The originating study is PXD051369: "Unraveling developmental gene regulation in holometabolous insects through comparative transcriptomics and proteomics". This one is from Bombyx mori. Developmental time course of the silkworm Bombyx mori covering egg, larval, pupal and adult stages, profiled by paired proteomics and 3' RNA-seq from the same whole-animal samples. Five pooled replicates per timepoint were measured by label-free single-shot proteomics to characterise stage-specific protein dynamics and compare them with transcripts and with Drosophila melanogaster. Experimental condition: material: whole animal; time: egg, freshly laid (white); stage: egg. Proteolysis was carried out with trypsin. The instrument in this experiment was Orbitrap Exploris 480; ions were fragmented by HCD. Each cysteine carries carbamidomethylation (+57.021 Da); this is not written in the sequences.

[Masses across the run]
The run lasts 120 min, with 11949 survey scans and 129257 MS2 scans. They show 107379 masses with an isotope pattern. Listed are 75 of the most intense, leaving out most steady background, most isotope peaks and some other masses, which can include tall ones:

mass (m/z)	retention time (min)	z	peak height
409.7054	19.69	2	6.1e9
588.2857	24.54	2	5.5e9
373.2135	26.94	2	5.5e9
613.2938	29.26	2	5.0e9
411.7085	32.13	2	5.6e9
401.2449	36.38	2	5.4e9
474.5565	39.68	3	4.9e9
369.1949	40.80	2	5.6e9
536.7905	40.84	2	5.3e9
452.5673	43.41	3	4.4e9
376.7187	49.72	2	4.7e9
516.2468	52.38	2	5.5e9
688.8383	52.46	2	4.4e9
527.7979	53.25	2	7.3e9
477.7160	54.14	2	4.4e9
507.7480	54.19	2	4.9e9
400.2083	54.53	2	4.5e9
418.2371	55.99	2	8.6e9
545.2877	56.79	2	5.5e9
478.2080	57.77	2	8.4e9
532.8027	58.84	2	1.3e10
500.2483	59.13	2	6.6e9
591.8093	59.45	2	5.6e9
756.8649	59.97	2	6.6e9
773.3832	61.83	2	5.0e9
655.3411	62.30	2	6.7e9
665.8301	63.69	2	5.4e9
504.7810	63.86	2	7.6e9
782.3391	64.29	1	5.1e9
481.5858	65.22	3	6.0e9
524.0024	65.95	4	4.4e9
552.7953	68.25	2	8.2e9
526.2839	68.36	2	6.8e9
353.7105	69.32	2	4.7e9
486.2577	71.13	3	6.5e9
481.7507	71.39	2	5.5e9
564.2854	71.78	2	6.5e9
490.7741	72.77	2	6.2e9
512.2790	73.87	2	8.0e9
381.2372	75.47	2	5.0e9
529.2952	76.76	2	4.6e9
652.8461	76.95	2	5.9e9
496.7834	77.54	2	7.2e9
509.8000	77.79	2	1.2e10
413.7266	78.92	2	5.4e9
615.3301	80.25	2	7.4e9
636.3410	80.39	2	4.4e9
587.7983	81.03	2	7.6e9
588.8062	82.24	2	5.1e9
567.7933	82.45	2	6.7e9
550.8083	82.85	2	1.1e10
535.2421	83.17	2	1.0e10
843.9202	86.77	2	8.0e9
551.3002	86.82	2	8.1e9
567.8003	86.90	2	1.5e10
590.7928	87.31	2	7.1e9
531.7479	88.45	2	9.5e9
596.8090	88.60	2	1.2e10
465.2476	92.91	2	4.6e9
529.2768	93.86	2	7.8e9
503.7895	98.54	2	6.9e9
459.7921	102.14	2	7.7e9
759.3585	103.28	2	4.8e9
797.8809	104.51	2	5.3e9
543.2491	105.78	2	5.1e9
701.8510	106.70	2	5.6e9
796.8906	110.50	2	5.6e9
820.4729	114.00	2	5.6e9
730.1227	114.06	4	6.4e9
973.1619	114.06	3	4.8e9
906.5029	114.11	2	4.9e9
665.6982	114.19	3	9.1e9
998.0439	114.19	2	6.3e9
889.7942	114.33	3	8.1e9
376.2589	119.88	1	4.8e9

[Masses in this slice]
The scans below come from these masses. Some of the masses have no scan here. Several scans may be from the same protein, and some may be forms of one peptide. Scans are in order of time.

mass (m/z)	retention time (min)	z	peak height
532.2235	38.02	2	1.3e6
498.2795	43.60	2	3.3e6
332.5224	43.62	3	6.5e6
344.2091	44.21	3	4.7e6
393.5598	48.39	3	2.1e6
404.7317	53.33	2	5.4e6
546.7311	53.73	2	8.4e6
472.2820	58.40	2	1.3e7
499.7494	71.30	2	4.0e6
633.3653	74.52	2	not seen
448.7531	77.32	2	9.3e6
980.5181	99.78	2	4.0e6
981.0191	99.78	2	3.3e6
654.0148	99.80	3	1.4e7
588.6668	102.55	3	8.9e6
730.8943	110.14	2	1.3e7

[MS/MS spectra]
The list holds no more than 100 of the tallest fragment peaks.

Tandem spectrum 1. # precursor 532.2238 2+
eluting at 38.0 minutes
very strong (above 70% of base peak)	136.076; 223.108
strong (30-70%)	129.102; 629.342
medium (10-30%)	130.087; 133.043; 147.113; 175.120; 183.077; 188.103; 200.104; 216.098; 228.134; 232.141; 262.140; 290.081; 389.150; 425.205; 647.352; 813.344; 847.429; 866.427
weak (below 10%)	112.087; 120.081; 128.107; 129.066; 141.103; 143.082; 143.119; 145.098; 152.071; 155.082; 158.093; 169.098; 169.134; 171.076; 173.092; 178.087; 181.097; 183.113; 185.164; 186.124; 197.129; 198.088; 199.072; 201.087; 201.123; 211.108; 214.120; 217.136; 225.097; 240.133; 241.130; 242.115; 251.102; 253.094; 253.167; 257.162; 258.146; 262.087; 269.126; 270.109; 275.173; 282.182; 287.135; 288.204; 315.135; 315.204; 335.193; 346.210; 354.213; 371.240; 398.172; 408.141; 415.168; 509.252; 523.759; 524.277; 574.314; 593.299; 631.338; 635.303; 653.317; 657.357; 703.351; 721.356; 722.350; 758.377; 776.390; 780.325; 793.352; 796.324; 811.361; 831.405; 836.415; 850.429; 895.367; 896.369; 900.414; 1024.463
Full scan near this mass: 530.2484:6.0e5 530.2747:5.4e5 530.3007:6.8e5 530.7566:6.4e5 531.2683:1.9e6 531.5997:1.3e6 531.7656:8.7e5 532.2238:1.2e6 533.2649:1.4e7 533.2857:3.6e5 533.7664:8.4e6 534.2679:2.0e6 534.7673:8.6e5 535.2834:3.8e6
Proposed sequence: SYCEVYDK
Confidence in the match: 0.99
Lower-ranked matches: -
From: Guanine deaminase (A0A8R2APH5)
Fragment matches: 223.11 (a2+) | 136.08 (imm. Y) | 129.10 (y1-H2O+) | 147.11 (y1+) | 813.34 (y6+) | 425.21 (y3+) | 133.04 (imm. C(cam)) | 389.15 (int CEV) | 130.09 (y1-NH3+) | 262.14 (y2+) | 524.28 (y4+) | 251.10 (b2+) | 653.32 (y5+) | 635.30 (y5-H2O+) | 398.17 (y6-H2O++) | 796.32 (y6-NH3+)

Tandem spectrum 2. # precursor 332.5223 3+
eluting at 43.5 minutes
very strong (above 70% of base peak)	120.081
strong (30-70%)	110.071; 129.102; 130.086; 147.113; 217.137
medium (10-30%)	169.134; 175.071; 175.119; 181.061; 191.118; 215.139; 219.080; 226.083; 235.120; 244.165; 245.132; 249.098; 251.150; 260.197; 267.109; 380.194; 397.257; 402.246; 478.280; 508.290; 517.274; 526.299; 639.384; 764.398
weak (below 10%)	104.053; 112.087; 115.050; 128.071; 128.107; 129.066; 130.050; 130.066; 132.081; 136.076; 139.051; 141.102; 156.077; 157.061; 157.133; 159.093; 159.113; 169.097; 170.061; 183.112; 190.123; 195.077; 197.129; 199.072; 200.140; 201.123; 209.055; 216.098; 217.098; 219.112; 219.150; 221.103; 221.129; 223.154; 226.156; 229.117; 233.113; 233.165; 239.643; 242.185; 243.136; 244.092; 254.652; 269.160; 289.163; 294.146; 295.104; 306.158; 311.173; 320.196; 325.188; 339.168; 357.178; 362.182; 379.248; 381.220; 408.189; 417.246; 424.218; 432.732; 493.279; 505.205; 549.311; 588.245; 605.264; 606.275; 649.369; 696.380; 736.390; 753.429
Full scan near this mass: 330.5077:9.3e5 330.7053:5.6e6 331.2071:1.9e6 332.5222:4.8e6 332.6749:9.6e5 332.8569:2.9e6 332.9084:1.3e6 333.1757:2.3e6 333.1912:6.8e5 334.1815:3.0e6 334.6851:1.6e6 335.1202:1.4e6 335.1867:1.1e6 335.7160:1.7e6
Proposed sequence: IENLEHLK
Confidence in the match: 0.99
Lower-ranked matches: -
From: Dynein axonemal assembly factor 1 homolog (A0A8R2C4X7)
Fragment matches: 110.07 (imm. H) | 147.11 (y1+) | 129.10 (y1-H2O+) | 130.09 (y1-NH3+) | 260.20 (y2+) | 397.26 (y3+) | 526.30 (y4+) | 380.19 (int LEH) | 639.38 (y5+) | 215.14 (a2+) | 508.29 (y4-H2O+) | 432.73 (y7-H2O++) | 243.14 (b2+) | 362.18 (int LEH-H2O) | 753.43 (y6+) | 320.20 (y5++) | 357.18 (b3+) | 493.28 (int LEHL) | 254.65 (y4-H2O++) | 339.17 (b3-H2O+) | 242.19 (y2-H2O+) | 379.25 (y3-H2O+)

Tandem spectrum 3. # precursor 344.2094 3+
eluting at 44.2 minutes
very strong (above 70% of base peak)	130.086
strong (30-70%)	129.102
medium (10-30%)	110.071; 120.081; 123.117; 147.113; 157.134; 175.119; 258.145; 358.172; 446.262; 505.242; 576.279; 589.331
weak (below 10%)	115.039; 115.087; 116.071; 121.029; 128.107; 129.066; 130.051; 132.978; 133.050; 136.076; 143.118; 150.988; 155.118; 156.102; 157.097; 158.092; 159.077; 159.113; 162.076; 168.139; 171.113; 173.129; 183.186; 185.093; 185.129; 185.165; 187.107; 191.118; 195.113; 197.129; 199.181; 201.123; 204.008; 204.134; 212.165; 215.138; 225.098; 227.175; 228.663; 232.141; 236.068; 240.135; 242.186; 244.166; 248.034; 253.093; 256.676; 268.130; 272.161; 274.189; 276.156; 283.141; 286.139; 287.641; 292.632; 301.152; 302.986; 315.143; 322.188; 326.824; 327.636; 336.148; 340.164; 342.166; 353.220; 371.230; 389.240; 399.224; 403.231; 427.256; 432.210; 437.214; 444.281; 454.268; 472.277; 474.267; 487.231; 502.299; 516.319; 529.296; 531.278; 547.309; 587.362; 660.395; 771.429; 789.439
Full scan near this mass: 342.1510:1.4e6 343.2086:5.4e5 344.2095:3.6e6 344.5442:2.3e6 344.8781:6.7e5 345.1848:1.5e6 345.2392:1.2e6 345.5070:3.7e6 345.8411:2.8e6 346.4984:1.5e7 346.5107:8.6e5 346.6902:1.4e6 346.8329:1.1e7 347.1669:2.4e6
Proposed sequence: IKEITGLEK
Confidence in the match: 0.99
Lower-ranked matches: -
From: Dynein axonemal assembly factor 1 homolog (A0A8R2C4X7)
Fragment matches: 130.09 (y1-NH3+) | 129.10 (y1-H2O+) | 147.11 (y1+) | 446.26 (y4+) | 258.15 (y2-H2O+) | 322.19 (y6-NH3++) | 276.16 (y2+) | 371.23 (b3+) | 547.31 (y5+) | 242.19 (b2+) | 389.24 (y3+) | 789.44 (y7+) | 353.22 (b3-H2O+) | 472.28 (int KEIT) | 660.40 (y6+) | 272.16 (int ITG) | 771.43 (y7-H2O+) | 529.30 (y5-H2O+)

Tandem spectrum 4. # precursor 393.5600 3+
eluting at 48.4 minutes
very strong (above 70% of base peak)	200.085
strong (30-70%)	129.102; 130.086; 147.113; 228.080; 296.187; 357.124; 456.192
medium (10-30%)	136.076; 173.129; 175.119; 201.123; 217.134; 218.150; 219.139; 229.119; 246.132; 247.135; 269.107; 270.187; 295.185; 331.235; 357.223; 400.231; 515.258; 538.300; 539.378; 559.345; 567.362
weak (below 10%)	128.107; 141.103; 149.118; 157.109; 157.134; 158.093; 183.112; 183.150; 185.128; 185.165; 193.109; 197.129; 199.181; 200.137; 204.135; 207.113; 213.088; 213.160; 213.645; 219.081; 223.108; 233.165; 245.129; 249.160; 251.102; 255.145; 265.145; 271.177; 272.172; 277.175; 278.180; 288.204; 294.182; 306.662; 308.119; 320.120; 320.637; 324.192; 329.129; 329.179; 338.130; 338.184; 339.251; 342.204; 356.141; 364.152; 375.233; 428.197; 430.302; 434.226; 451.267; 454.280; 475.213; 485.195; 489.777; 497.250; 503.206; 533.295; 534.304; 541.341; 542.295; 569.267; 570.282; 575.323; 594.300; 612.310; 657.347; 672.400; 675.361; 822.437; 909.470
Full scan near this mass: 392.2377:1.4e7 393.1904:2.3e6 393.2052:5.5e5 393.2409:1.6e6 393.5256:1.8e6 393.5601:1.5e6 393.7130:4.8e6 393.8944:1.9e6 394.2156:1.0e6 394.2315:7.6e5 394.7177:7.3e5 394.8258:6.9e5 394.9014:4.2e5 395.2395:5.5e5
Proposed sequence: SLRPLPDGAPR
Confidence in the match: 0.99
Lower-ranked matches: -
From: CTLH domain-containing protein (A0A8R1WJ95)
Fragment matches: 400.23 (y4+) | 175.12 (y1+) | 567.36 (b5+) | 515.26 (y5+) | 173.13 (a2+) | 357.22 (b3+) | 201.12 (b2+) | 255.15 (y2-NH3+) | 272.17 (y2+) | 612.31 (y6+) | 306.66 (y6++) | 158.09 (y1-NH3+) | 454.28 (b4+) | 594.30 (y6-H2O+) | 183.11 (b2-H2O+) | 489.78 (y9++) | 497.25 (y5-H2O+) | 157.11 (y1-H2O+)
Likely also present: HMSFHSYLR [z=3] - 269.11 (b2+) | 288.20 (y2+) | 356.14 (b3+) | 451.27 (y3+) | 503.21 (b4+) | 538.30 (y4+) | 675.36 (y5+)

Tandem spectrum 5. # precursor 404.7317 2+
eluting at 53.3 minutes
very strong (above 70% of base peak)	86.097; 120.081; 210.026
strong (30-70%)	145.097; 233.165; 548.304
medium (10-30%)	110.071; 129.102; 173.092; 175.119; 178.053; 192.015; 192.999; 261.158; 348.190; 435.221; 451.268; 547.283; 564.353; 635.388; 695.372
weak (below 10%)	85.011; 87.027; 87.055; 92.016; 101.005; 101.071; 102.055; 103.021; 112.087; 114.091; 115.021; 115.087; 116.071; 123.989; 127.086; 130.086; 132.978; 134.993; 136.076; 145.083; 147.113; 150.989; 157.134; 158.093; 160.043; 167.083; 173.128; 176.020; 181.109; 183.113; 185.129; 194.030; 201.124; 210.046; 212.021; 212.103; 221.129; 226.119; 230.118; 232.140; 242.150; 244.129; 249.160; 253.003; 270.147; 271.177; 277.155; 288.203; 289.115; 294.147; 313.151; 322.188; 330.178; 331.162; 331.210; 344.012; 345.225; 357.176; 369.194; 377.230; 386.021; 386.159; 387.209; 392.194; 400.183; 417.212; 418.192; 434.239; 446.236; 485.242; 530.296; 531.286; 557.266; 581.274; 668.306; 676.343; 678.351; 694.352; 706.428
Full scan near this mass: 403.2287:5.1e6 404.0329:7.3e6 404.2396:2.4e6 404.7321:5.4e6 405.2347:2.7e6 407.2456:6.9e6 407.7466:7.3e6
Proposed sequence: LFLSSNK
Confidence in the match: 0.99
Lower-ranked matches: -
From: Dynein axonemal assembly factor 1 homolog (A0A8R2C4X7)
Fragment matches: 86.10 (imm. L/I) | 120.08 (imm. F) | 233.17 (a2+) | 548.30 (b5+) | 435.22 (y4+) | 261.16 (b2+) | 129.10 (y1-H2O+) | 695.37 (y6+) | 348.19 (y3+) | 147.11 (y1+) | 244.13 (y2-NH3+) | 201.12 (int LS) | 130.09 (y1-NH3+) | 87.06 (imm. N) | 530.30 (b5-H2O+) | 173.13 (int LS-CO) | 331.16 (y3-NH3+) | 531.29 (y5-NH3+) | 418.19 (y4-NH3+) | 678.35 (y6-NH3+) | 417.21 (y4-H2O+) | 183.11 (int LS-H2O) | 330.18 (y3-H2O+) | 289.12 (int SSN)

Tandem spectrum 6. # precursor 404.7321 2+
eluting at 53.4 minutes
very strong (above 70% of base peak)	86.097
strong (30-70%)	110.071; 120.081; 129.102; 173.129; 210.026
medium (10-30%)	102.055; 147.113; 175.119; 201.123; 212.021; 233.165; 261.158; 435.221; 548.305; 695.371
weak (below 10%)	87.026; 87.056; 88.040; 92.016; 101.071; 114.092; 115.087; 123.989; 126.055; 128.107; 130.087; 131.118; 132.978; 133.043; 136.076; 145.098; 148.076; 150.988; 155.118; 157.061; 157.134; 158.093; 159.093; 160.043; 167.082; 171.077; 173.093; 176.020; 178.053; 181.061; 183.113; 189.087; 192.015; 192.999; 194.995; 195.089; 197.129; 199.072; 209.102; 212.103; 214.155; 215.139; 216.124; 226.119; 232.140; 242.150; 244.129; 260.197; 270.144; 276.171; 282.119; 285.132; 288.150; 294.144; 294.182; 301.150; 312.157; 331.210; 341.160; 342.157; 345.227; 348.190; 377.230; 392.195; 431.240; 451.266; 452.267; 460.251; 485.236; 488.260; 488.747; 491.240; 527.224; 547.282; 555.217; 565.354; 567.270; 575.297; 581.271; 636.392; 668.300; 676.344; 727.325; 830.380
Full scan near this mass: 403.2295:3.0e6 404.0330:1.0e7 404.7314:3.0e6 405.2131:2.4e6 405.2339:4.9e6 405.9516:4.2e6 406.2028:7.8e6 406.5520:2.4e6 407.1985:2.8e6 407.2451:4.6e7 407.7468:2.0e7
Same precursor as scan 5 and at about the same time. The peaks in common include that scan's b2+, b5+, y1+, y3+, y4+ and y6+.
Proposed sequence: LFLSSNK
Confidence in the match: 0.99
Lower-ranked matches: -
From: Dynein axonemal assembly factor 1 homolog (A0A8R2C4X7)
Fragment matches: 86.10 (imm. L/I) | 120.08 (imm. F) | 129.10 (y1-H2O+) | 233.17 (a2+) | 548.31 (b5+) | 147.11 (y1+) | 261.16 (b2+) | 435.22 (y4+) | 695.37 (y6+) | 130.09 (y1-NH3+) | 87.06 (imm. N) | 348.19 (y3+) | 244.13 (y2-NH3+)

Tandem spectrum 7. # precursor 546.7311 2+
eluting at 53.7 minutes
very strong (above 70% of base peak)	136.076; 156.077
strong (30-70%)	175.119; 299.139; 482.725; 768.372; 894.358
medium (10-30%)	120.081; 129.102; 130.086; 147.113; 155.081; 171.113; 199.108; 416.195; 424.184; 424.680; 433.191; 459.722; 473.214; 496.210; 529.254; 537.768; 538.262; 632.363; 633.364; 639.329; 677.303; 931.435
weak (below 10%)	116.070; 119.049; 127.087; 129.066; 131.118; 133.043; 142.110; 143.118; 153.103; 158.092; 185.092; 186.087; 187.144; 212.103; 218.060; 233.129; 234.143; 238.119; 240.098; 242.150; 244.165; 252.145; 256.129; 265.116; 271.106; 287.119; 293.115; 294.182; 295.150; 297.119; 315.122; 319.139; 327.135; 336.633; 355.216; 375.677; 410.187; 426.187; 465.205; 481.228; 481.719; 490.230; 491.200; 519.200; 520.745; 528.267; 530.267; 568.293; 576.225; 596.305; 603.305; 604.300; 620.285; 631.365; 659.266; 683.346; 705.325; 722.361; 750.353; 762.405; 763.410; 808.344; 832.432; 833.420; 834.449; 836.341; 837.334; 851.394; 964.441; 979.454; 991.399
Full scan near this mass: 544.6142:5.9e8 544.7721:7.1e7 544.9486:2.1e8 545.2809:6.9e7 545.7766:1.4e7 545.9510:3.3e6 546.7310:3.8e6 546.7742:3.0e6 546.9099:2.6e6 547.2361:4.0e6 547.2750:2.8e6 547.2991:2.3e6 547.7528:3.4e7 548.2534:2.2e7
Proposed sequence: TPGCGFGPYH
Confidence in the match: 0.99
Lower-ranked matches: -
From: Chorion early B (BmCho-98, H9JJM0)
Fragment matches: 136.08 (imm. Y) | 156.08 (y1+) | 894.36 (y8+) | 171.11 (a2+) | 473.21 (y4+) | 677.30 (y6+) | 496.21 (y9++) | 120.08 (imm. F) | 416.20 (y3+) | 199.11 (b2+) | 837.33 (y7+) | 620.29 (y5+) | 319.14 (y2+) | 238.12 (b3-H2O+) | 133.04 (imm. C(cam)) | 991.40 (y9+) | 519.20 (int PGCGF) | 256.13 (b3+) | 659.27 (b7-H2O+) | 576.23 (int PGCGFG)

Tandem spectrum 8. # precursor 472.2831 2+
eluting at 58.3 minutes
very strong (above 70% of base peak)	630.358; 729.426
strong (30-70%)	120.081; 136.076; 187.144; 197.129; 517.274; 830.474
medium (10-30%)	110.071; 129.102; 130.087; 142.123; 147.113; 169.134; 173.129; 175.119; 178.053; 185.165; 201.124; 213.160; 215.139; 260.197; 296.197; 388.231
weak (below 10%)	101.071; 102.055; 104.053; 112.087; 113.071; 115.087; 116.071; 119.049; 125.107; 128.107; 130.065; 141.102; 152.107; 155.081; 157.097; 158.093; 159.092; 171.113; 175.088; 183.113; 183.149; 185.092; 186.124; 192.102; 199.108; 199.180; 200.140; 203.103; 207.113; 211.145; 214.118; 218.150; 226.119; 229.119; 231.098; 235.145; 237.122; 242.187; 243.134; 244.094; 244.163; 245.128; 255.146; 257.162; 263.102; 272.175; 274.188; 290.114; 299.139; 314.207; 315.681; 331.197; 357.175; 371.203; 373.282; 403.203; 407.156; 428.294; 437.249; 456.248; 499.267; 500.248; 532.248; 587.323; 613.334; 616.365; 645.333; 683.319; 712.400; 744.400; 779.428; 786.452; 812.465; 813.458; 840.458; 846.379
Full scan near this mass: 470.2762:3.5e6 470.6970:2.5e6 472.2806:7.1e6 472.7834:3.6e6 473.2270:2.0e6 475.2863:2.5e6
Proposed sequence: ITVIENVR
Confidence in the match: 0.99
Lower-ranked matches: -
From: Dynein axonemal assembly factor 1 homolog (A0A8R2C4X7)
Fragment matches: 729.43 (y6+) | 630.36 (y5+) | 830.47 (y7+) | 187.14 (a2+) | 517.27 (y4+) | 197.13 (b2-H2O+) | 215.14 (b2+) | 175.12 (y1+) | 173.13 (int TV-CO) | 185.17 (int VI-CO) | 388.23 (y3+) | 296.20 (b3-H2O+) | 201.12 (int TV) | 213.16 (int VI) | 371.20 (y3-NH3+) | 357.18 (int IEN) | 102.06 (imm. E) | 183.11 (int TV-H2O) | 244.09 (int EN) | 274.19 (y2+) | 158.09 (y1-NH3+) | 812.47 (y7-H2O+) | 257.16 (y2-NH3+) | 500.25 (y4-NH3+) | 456.25 (int VIEN) | 186.12 (int NV-CO) | 243.13 (int IE) | 613.33 (y5-NH3+) | 214.12 (int NV) | 499.27 (y4-H2O+) | 112.09 (imm. R-NH3) | 712.40 (y6-NH3+) | 314.21 (b3+) | 315.68 (y5++)

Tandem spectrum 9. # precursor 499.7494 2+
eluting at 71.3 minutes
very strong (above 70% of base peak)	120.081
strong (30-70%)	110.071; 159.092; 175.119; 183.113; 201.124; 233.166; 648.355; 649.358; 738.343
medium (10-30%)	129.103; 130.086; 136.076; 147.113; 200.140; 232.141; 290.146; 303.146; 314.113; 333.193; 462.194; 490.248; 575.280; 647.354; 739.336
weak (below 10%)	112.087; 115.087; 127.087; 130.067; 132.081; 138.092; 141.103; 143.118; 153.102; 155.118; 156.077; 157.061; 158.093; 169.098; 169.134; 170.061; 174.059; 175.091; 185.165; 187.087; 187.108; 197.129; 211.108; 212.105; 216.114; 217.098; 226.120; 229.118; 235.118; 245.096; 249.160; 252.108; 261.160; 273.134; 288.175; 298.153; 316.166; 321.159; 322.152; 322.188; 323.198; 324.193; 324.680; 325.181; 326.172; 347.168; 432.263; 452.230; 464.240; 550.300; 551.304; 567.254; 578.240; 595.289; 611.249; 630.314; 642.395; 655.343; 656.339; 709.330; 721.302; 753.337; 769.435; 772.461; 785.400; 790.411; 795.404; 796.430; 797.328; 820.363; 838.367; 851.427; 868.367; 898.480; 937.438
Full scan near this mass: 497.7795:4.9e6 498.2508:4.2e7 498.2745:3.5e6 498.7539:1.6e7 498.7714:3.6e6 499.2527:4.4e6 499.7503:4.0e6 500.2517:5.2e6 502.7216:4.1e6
Proposed sequence: FIYLGDDR
Confidence in the match: 0.99
Lower-ranked matches: -
From: Guanine deaminase (A0A8R2APH5)
Fragment matches: 120.08 (imm. F) | 738.34 (y6+) | 233.17 (a2+) | 175.12 (y1+) | 136.08 (imm. Y) | 290.15 (y2+) | 462.19 (y4+) | 575.28 (y5+) | 261.16 (b2+) | 158.09 (y1-NH3+) | 112.09 (imm. R-NH3) | 851.43 (y7+)

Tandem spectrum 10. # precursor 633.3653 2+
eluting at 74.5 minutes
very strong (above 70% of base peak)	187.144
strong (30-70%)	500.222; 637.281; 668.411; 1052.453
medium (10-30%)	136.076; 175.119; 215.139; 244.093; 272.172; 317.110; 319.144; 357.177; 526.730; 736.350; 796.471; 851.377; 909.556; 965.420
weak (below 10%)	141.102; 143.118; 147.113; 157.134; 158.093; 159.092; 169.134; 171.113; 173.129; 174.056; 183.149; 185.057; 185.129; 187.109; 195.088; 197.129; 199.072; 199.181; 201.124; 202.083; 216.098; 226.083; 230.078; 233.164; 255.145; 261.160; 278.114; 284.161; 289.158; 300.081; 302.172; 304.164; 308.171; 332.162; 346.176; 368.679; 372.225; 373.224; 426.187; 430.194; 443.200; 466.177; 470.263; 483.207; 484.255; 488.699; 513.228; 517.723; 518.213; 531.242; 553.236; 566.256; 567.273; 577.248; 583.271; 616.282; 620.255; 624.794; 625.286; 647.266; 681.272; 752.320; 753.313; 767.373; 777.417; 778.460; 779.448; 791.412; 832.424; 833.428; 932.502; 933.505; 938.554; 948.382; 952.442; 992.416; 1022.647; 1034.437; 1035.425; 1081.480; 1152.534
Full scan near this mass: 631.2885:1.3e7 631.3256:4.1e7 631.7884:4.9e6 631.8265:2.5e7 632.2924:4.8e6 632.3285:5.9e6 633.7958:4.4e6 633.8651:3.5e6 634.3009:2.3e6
Proposed sequence: NELIQPVVTPR
Confidence in the match: 0.99
Lower-ranked matches: -
From: Guanine deaminase (A0A8R2APH5)
Fragment matches: 668.41 (y6+) | 272.17 (y2+) | 244.09 (b2+) | 357.18 (b3+) | 796.47 (y7+) | 909.56 (y8+) | 175.12 (y1+) | 216.10 (a2+) | 373.22 (y3+) | 1022.65 (y9+) | 779.45 (y7-NH3+) | 226.08 (b2-H2O+) | 255.15 (y2-NH3+) | 778.46 (y7-H2O+) | 777.42 (b7-NH3+) | 470.26 (b4+) | 158.09 (y1-NH3+)

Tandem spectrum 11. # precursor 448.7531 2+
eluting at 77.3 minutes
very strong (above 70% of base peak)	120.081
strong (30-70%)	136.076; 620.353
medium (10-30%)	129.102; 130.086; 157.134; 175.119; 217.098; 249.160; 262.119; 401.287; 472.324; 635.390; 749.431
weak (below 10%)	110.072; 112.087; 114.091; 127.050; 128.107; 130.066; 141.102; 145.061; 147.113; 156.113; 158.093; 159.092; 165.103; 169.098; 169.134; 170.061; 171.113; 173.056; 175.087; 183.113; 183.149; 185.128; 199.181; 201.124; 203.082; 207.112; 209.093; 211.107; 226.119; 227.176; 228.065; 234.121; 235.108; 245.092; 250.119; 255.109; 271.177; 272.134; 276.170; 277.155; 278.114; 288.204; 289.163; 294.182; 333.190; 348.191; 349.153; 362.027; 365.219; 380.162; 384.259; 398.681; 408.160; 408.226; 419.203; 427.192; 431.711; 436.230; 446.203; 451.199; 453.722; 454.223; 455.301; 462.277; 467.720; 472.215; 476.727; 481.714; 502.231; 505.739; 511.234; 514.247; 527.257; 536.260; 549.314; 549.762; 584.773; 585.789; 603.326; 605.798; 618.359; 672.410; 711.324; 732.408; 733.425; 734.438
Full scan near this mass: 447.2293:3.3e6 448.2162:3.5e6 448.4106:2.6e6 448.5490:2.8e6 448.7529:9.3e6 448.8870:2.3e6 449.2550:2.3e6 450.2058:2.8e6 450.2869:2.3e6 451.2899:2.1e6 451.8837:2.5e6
Proposed sequence: FNYAILR
Confidence in the match: 0.99
Lower-ranked matches: -
From: CTLH domain-containing protein (A0A8R1WJ95)
Fragment matches: 120.08 (imm. F) | 136.08 (imm. Y) | 635.39 (y5+) | 175.12 (y1+) | 472.32 (y4+) | 749.43 (y6+) | 401.29 (y3+) | 262.12 (b2+) | 157.13 (int AI-CO) | 245.09 (b2-NH3+) | 732.41 (y6-NH3+) | 288.20 (y2+) | 185.13 (int AI) | 271.18 (y2-NH3+) | 234.12 (a2+) | 348.19 (int YAI) | 235.11 (int YA) | 158.09 (y1-NH3+) | 250.12 (int NY-CO) | 112.09 (imm. R-NH3) | 349.15 (int NYA) | 278.11 (int NY) | 199.18 (int IL-CO) | 207.11 (int YA-CO) | 384.26 (y3-NH3+) | 408.16 (b3-NH3+) | 227.18 (int IL) | 618.36 (y5-NH3+) | 455.30 (y4-NH3+)

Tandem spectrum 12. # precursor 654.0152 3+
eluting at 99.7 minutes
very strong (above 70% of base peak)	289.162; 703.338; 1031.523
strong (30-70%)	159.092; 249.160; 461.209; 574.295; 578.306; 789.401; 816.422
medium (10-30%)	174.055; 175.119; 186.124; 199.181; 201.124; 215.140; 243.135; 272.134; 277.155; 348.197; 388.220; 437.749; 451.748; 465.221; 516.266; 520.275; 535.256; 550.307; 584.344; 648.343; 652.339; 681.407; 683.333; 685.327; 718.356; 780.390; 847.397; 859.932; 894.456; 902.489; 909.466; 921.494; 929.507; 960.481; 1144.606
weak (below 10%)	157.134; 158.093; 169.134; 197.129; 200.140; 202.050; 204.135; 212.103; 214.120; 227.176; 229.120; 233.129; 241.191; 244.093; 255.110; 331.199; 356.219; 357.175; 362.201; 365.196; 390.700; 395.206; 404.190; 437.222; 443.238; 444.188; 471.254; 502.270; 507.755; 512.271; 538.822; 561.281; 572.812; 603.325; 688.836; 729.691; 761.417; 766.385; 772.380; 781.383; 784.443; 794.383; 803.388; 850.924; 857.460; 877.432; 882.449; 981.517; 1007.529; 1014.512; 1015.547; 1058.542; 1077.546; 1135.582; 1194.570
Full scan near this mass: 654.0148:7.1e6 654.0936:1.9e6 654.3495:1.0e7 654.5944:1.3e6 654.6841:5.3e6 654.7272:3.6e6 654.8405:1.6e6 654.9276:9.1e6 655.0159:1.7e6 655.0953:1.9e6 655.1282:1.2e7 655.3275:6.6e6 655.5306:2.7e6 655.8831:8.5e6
Proposed sequence: NVNHLPNLELLELGDNR
Confidence in the match: 0.99
Lower-ranked matches: -
From: Dynein axonemal assembly factor 1 homolog (A0A8R2C4X7)
Fragment matches: 1031.52 (b9+) | 289.16 (y2+) | 703.34 (y6+) | 461.21 (y4+) | 574.30 (y5+) | 816.42 (y7+) | 578.31 (b5+) | 789.40 (b7+) | 929.51 (y8+) | 175.12 (y1+) | 516.27 (b9++) | 1144.61 (b10+) | 902.49 (b8+) | 451.75 (b8++) | 243.14 (int LE) | 648.34 (p-NH3+++) | 465.22 (b4+) | 215.14 (int LE-CO) | 186.12 (a2+) | 199.18 (int LL-CO) | 685.33 (y6-H2O+) | 272.13 (y2-NH3+) | 550.31 (a5+) | 395.21 (b7++) | 1058.54 (y9+) | 404.19 (y3+) | 227.18 (int LL) | 507.76 (b9-NH3++) | 1014.51 (b9-NH3+) | 365.20 (int NHL) | 443.24 (b8-NH3++) | 212.10 (int PN) | 357.18 (int NLE) | 561.28 (b5-NH3+) | 572.81 (b10++) | 158.09 (y1-NH3+) | 356.22 (int LEL) | 444.19 (y4-NH3+) | 214.12 (b2+) | 772.38 (b7-NH3+)
Likely also present: LYALEDELWR [z=2] - 277.16 (b2+) | 603.33 (y4+) | 718.36 (y5+) | 847.40 (y6+) | 960.48 (y7+)

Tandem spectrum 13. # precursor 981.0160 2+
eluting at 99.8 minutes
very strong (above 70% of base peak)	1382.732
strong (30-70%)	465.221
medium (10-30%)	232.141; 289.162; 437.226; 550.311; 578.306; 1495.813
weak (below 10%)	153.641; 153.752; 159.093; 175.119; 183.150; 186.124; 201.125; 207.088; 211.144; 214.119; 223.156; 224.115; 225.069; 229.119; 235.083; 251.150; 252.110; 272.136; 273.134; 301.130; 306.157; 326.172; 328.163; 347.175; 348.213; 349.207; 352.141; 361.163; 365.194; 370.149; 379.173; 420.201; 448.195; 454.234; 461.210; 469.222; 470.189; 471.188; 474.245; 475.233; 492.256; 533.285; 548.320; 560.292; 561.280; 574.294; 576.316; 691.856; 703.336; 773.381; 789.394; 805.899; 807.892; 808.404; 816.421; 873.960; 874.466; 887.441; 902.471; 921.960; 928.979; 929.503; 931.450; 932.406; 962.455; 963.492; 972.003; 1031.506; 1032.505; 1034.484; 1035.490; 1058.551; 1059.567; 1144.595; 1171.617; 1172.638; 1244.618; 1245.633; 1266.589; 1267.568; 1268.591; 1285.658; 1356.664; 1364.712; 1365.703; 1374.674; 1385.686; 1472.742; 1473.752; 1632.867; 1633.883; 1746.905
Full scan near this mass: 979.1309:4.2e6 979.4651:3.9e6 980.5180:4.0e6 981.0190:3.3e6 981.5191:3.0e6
Proposed sequence: NVNHLPNLELLELGDNR via the M+1 peak
Confidence in the match: 0.99
Lower-ranked matches: -
From: Dynein axonemal assembly factor 1 homolog (A0A8R2C4X7)
Fragment matches: 1382.73 (y12+) | 465.22 (b4+) | 578.31 (b5+) | 289.16 (y2+) | 437.23 (a4+) | 550.31 (a5+) | 1495.81 (y13+) | 252.11 (int NH) | 365.19 (int NHL) | 175.12 (y1+) | 561.28 (b5-NH3+) | 214.12 (b2+) | 251.15 (int HL) | 448.20 (b4-NH3+) | 574.29 (y5+) | 929.50 (y8+) | 186.12 (a2+) | 1365.70 (y12-NH3+) | 223.16 (int HL-CO) | 224.12 (int NH-CO) | 328.16 (b3+) | 1285.66 (y11+) | 1058.55 (y9+) | 703.34 (y6+) | 972.00 (p-NH3++) | 1633.88 (y14+ iso1) | 816.42 (y7+) | 461.21 (y4+) | 1632.87 (y14+) | 1171.62 (y10+) | 1364.71 (y12-H2O+) | 691.86 (y12++) | 272.14 (y2-NH3+) | 874.47 (y15++ iso1) | 789.39 (b7+) | 183.15 (int LP-CO) | 1144.60 (b10+) | 211.14 (int LP) | 1746.91 (y15+) | 873.96 (y15++) | 902.47 (b8+) | 560.29 (b5-H2O+)

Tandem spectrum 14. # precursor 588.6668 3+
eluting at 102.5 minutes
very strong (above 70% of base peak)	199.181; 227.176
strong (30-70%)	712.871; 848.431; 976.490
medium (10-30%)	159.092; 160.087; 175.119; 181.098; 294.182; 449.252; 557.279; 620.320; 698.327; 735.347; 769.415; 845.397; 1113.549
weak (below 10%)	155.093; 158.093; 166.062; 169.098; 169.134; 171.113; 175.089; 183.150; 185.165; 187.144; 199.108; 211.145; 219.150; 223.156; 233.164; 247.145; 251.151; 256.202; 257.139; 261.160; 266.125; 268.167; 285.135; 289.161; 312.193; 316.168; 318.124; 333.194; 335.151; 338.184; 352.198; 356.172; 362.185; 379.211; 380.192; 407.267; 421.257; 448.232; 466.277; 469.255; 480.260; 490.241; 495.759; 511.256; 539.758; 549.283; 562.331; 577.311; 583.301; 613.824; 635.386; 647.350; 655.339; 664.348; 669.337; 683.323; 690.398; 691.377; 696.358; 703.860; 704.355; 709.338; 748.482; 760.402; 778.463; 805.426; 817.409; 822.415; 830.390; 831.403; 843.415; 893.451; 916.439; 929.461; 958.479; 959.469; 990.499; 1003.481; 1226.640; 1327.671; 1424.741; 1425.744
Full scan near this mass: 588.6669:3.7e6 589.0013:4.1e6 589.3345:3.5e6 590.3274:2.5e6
Proposed sequence: ILLPTLHQIDATLCR
Confidence in the match: 0.99
Lower-ranked matches: -
From: Dynein axonemal assembly factor 1 homolog (A0A8R2C4X7)
Fragment matches: 199.18 (a2+) | 227.18 (b2+) | 976.49 (y8+) | 712.87 (y12++) | 848.43 (y7+) | 1113.55 (y9+) | 735.35 (y6+) | 557.28 (y9++) | 620.32 (y5+) | 175.12 (y1+) | 769.42 (y13++) | 294.18 (int LPT-H2O) | 181.10 (int PT-H2O) | 449.25 (int PTLH) | 312.19 (int LPT) | 251.15 (int LH) | 959.47 (y8-NH3+) | 266.13 (int HQ) | 199.11 (int PT) | 171.11 (int PT-CO) | 577.31 (int PTLHQ) | 613.82 (y10++) | 379.21 (int LHQ) | 549.28 (y4+) | 480.26 (int TLHQ) | 1226.64 (y10+) | 1327.67 (y11+) | 183.15 (int LP-CO) | 690.40 (int PTLHQI) | 704.36 (y12-NH3++) | 664.35 (y11++) | 703.86 (y12-H2O++) | 448.23 (y3+) | 318.12 (y2-NH3+) | 958.48 (y8-H2O+) | 223.16 (int LH-CO) | 211.15 (int LP) | 335.15 (y2+) | 352.20 (int TLH) | 655.34 (y11-H2O++) | 831.40 (y7-NH3+) | 760.40 (y13-H2O++) | 1425.74 (y12+ iso1) | 158.09 (y1-NH3+) | 1424.74 (y12+)

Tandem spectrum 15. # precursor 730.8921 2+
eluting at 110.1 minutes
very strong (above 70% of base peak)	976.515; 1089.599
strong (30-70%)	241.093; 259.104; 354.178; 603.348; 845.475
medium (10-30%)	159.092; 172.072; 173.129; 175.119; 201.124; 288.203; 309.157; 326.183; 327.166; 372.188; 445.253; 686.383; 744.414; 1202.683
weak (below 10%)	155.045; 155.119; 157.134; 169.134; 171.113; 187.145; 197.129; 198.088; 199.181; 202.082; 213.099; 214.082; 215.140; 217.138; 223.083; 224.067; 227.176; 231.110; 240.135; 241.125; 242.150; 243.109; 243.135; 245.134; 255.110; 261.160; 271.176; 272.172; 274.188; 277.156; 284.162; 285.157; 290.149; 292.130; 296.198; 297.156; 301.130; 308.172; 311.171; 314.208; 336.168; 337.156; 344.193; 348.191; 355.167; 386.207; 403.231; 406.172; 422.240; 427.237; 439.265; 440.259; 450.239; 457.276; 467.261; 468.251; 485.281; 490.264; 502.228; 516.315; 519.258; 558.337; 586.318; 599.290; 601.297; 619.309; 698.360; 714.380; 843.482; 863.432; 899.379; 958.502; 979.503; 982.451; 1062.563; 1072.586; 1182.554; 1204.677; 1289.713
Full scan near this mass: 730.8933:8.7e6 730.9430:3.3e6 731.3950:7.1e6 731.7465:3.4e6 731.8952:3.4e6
Proposed sequence: GNSIIMLESLDRL
Confidence in the match: 0.99
Lower-ranked matches: -
From: Small nuclear ribonucleoprotein G (Q1HQ15)
Fragment matches: 976.52 (y8+) | 1089.60 (y9+) | 241.09 (b3-H2O+) | 845.48 (y7+) | 259.10 (b3+) | 354.18 (b4-H2O+) | 603.35 (y5+) | 172.07 (b2+) | 288.20 (y2+) | 173.13 (int SI-CO) | 372.19 (b4+) | 201.12 (int SI) | 1202.68 (y10+) | 403.23 (y3+) | 217.14 (int IM-CO) | 958.50 (y8-H2O+) | 516.32 (y4+) | 714.38 (y6-H2O+) | 344.19 (a4+) | 155.05 (b2-NH3+) | 199.18 (int II-CO) | 245.13 (int IM) | 231.11 (a3+) | 314.21 (int SII) | 1289.71 (y11+) | 296.20 (int SII-H2O) | 227.18 (int II) | 468.25 (b5-NH3+) | 467.26 (b5-H2O+) | 599.29 (b6-NH3+) | 215.14 (int LE-CO) | 271.18 (y2-NH3+) | 586.32 (y5-NH3+) | 386.21 (y3-NH3+) | 202.08 (int NS) | 243.14 (int LE)

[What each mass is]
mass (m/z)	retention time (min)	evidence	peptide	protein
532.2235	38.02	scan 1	SYCEVYDK	Guanine deaminase (A0A8R2APH5)
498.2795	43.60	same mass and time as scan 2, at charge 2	IENLEHLK	Dynein axonemal assembly factor 1 homolog (A0A8R2C4X7)
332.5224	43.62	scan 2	IENLEHLK	Dynein axonemal assembly factor 1 homolog (A0A8R2C4X7)
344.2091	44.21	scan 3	IKEITGLEK	Dynein axonemal assembly factor 1 homolog (A0A8R2C4X7)
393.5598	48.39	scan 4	SLRPLPDGAPR	CTLH domain-containing protein (A0A8R1WJ95)
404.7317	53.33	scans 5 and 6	LFLSSNK	Dynein axonemal assembly factor 1 homolog (A0A8R2C4X7)
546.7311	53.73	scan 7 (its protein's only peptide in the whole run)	TPGCGFGPYH	BmCho-98 (rests on one peptide)
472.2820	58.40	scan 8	ITVIENVR	Dynein axonemal assembly factor 1 homolog (A0A8R2C4X7)
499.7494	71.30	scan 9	FIYLGDDR	Guanine deaminase (A0A8R2APH5)
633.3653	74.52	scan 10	NELIQPVVTPR	Guanine deaminase (A0A8R2APH5)
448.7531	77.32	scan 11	FNYAILR	CTLH domain-containing protein (A0A8R1WJ95)
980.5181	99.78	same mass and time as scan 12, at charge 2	NVNHLPNLELLELGDNR	Dynein axonemal assembly factor 1 homolog (A0A8R2C4X7)
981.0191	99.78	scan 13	NVNHLPNLELLELGDNR via the M+1 peak	Dynein axonemal assembly factor 1 homolog (A0A8R2C4X7)
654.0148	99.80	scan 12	NVNHLPNLELLELGDNR	Dynein axonemal assembly factor 1 homolog (A0A8R2C4X7)
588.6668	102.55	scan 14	ILLPTLHQIDATLCR	Dynein axonemal assembly factor 1 homolog (A0A8R2C4X7)
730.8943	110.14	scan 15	GNSIIMLESLDRL	Small nuclear ribonucleoprotein G (Q1HQ15)

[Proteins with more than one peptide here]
- Scans 1, 9 and 10: 3 peptides of Guanine deaminase (A0A8R2APH5). These scans cover residues 194-204, 251-258 and 422-429 of its 444 residues.
- Scans 2, 3, 5, 6, 8, 12, 13 and 14: 6 peptides of Dynein axonemal assembly factor 1 homolog (A0A8R2C4X7). These scans cover residues 72-79, 135-143, 150-156, 162-178, 267-274 and 326-340 of its 340 residues.
- Scans 4 and 11: 2 peptides of CTLH domain-containing protein (A0A8R1WJ95). These scans cover residues 81-87 and 313-323 of its 902 residues.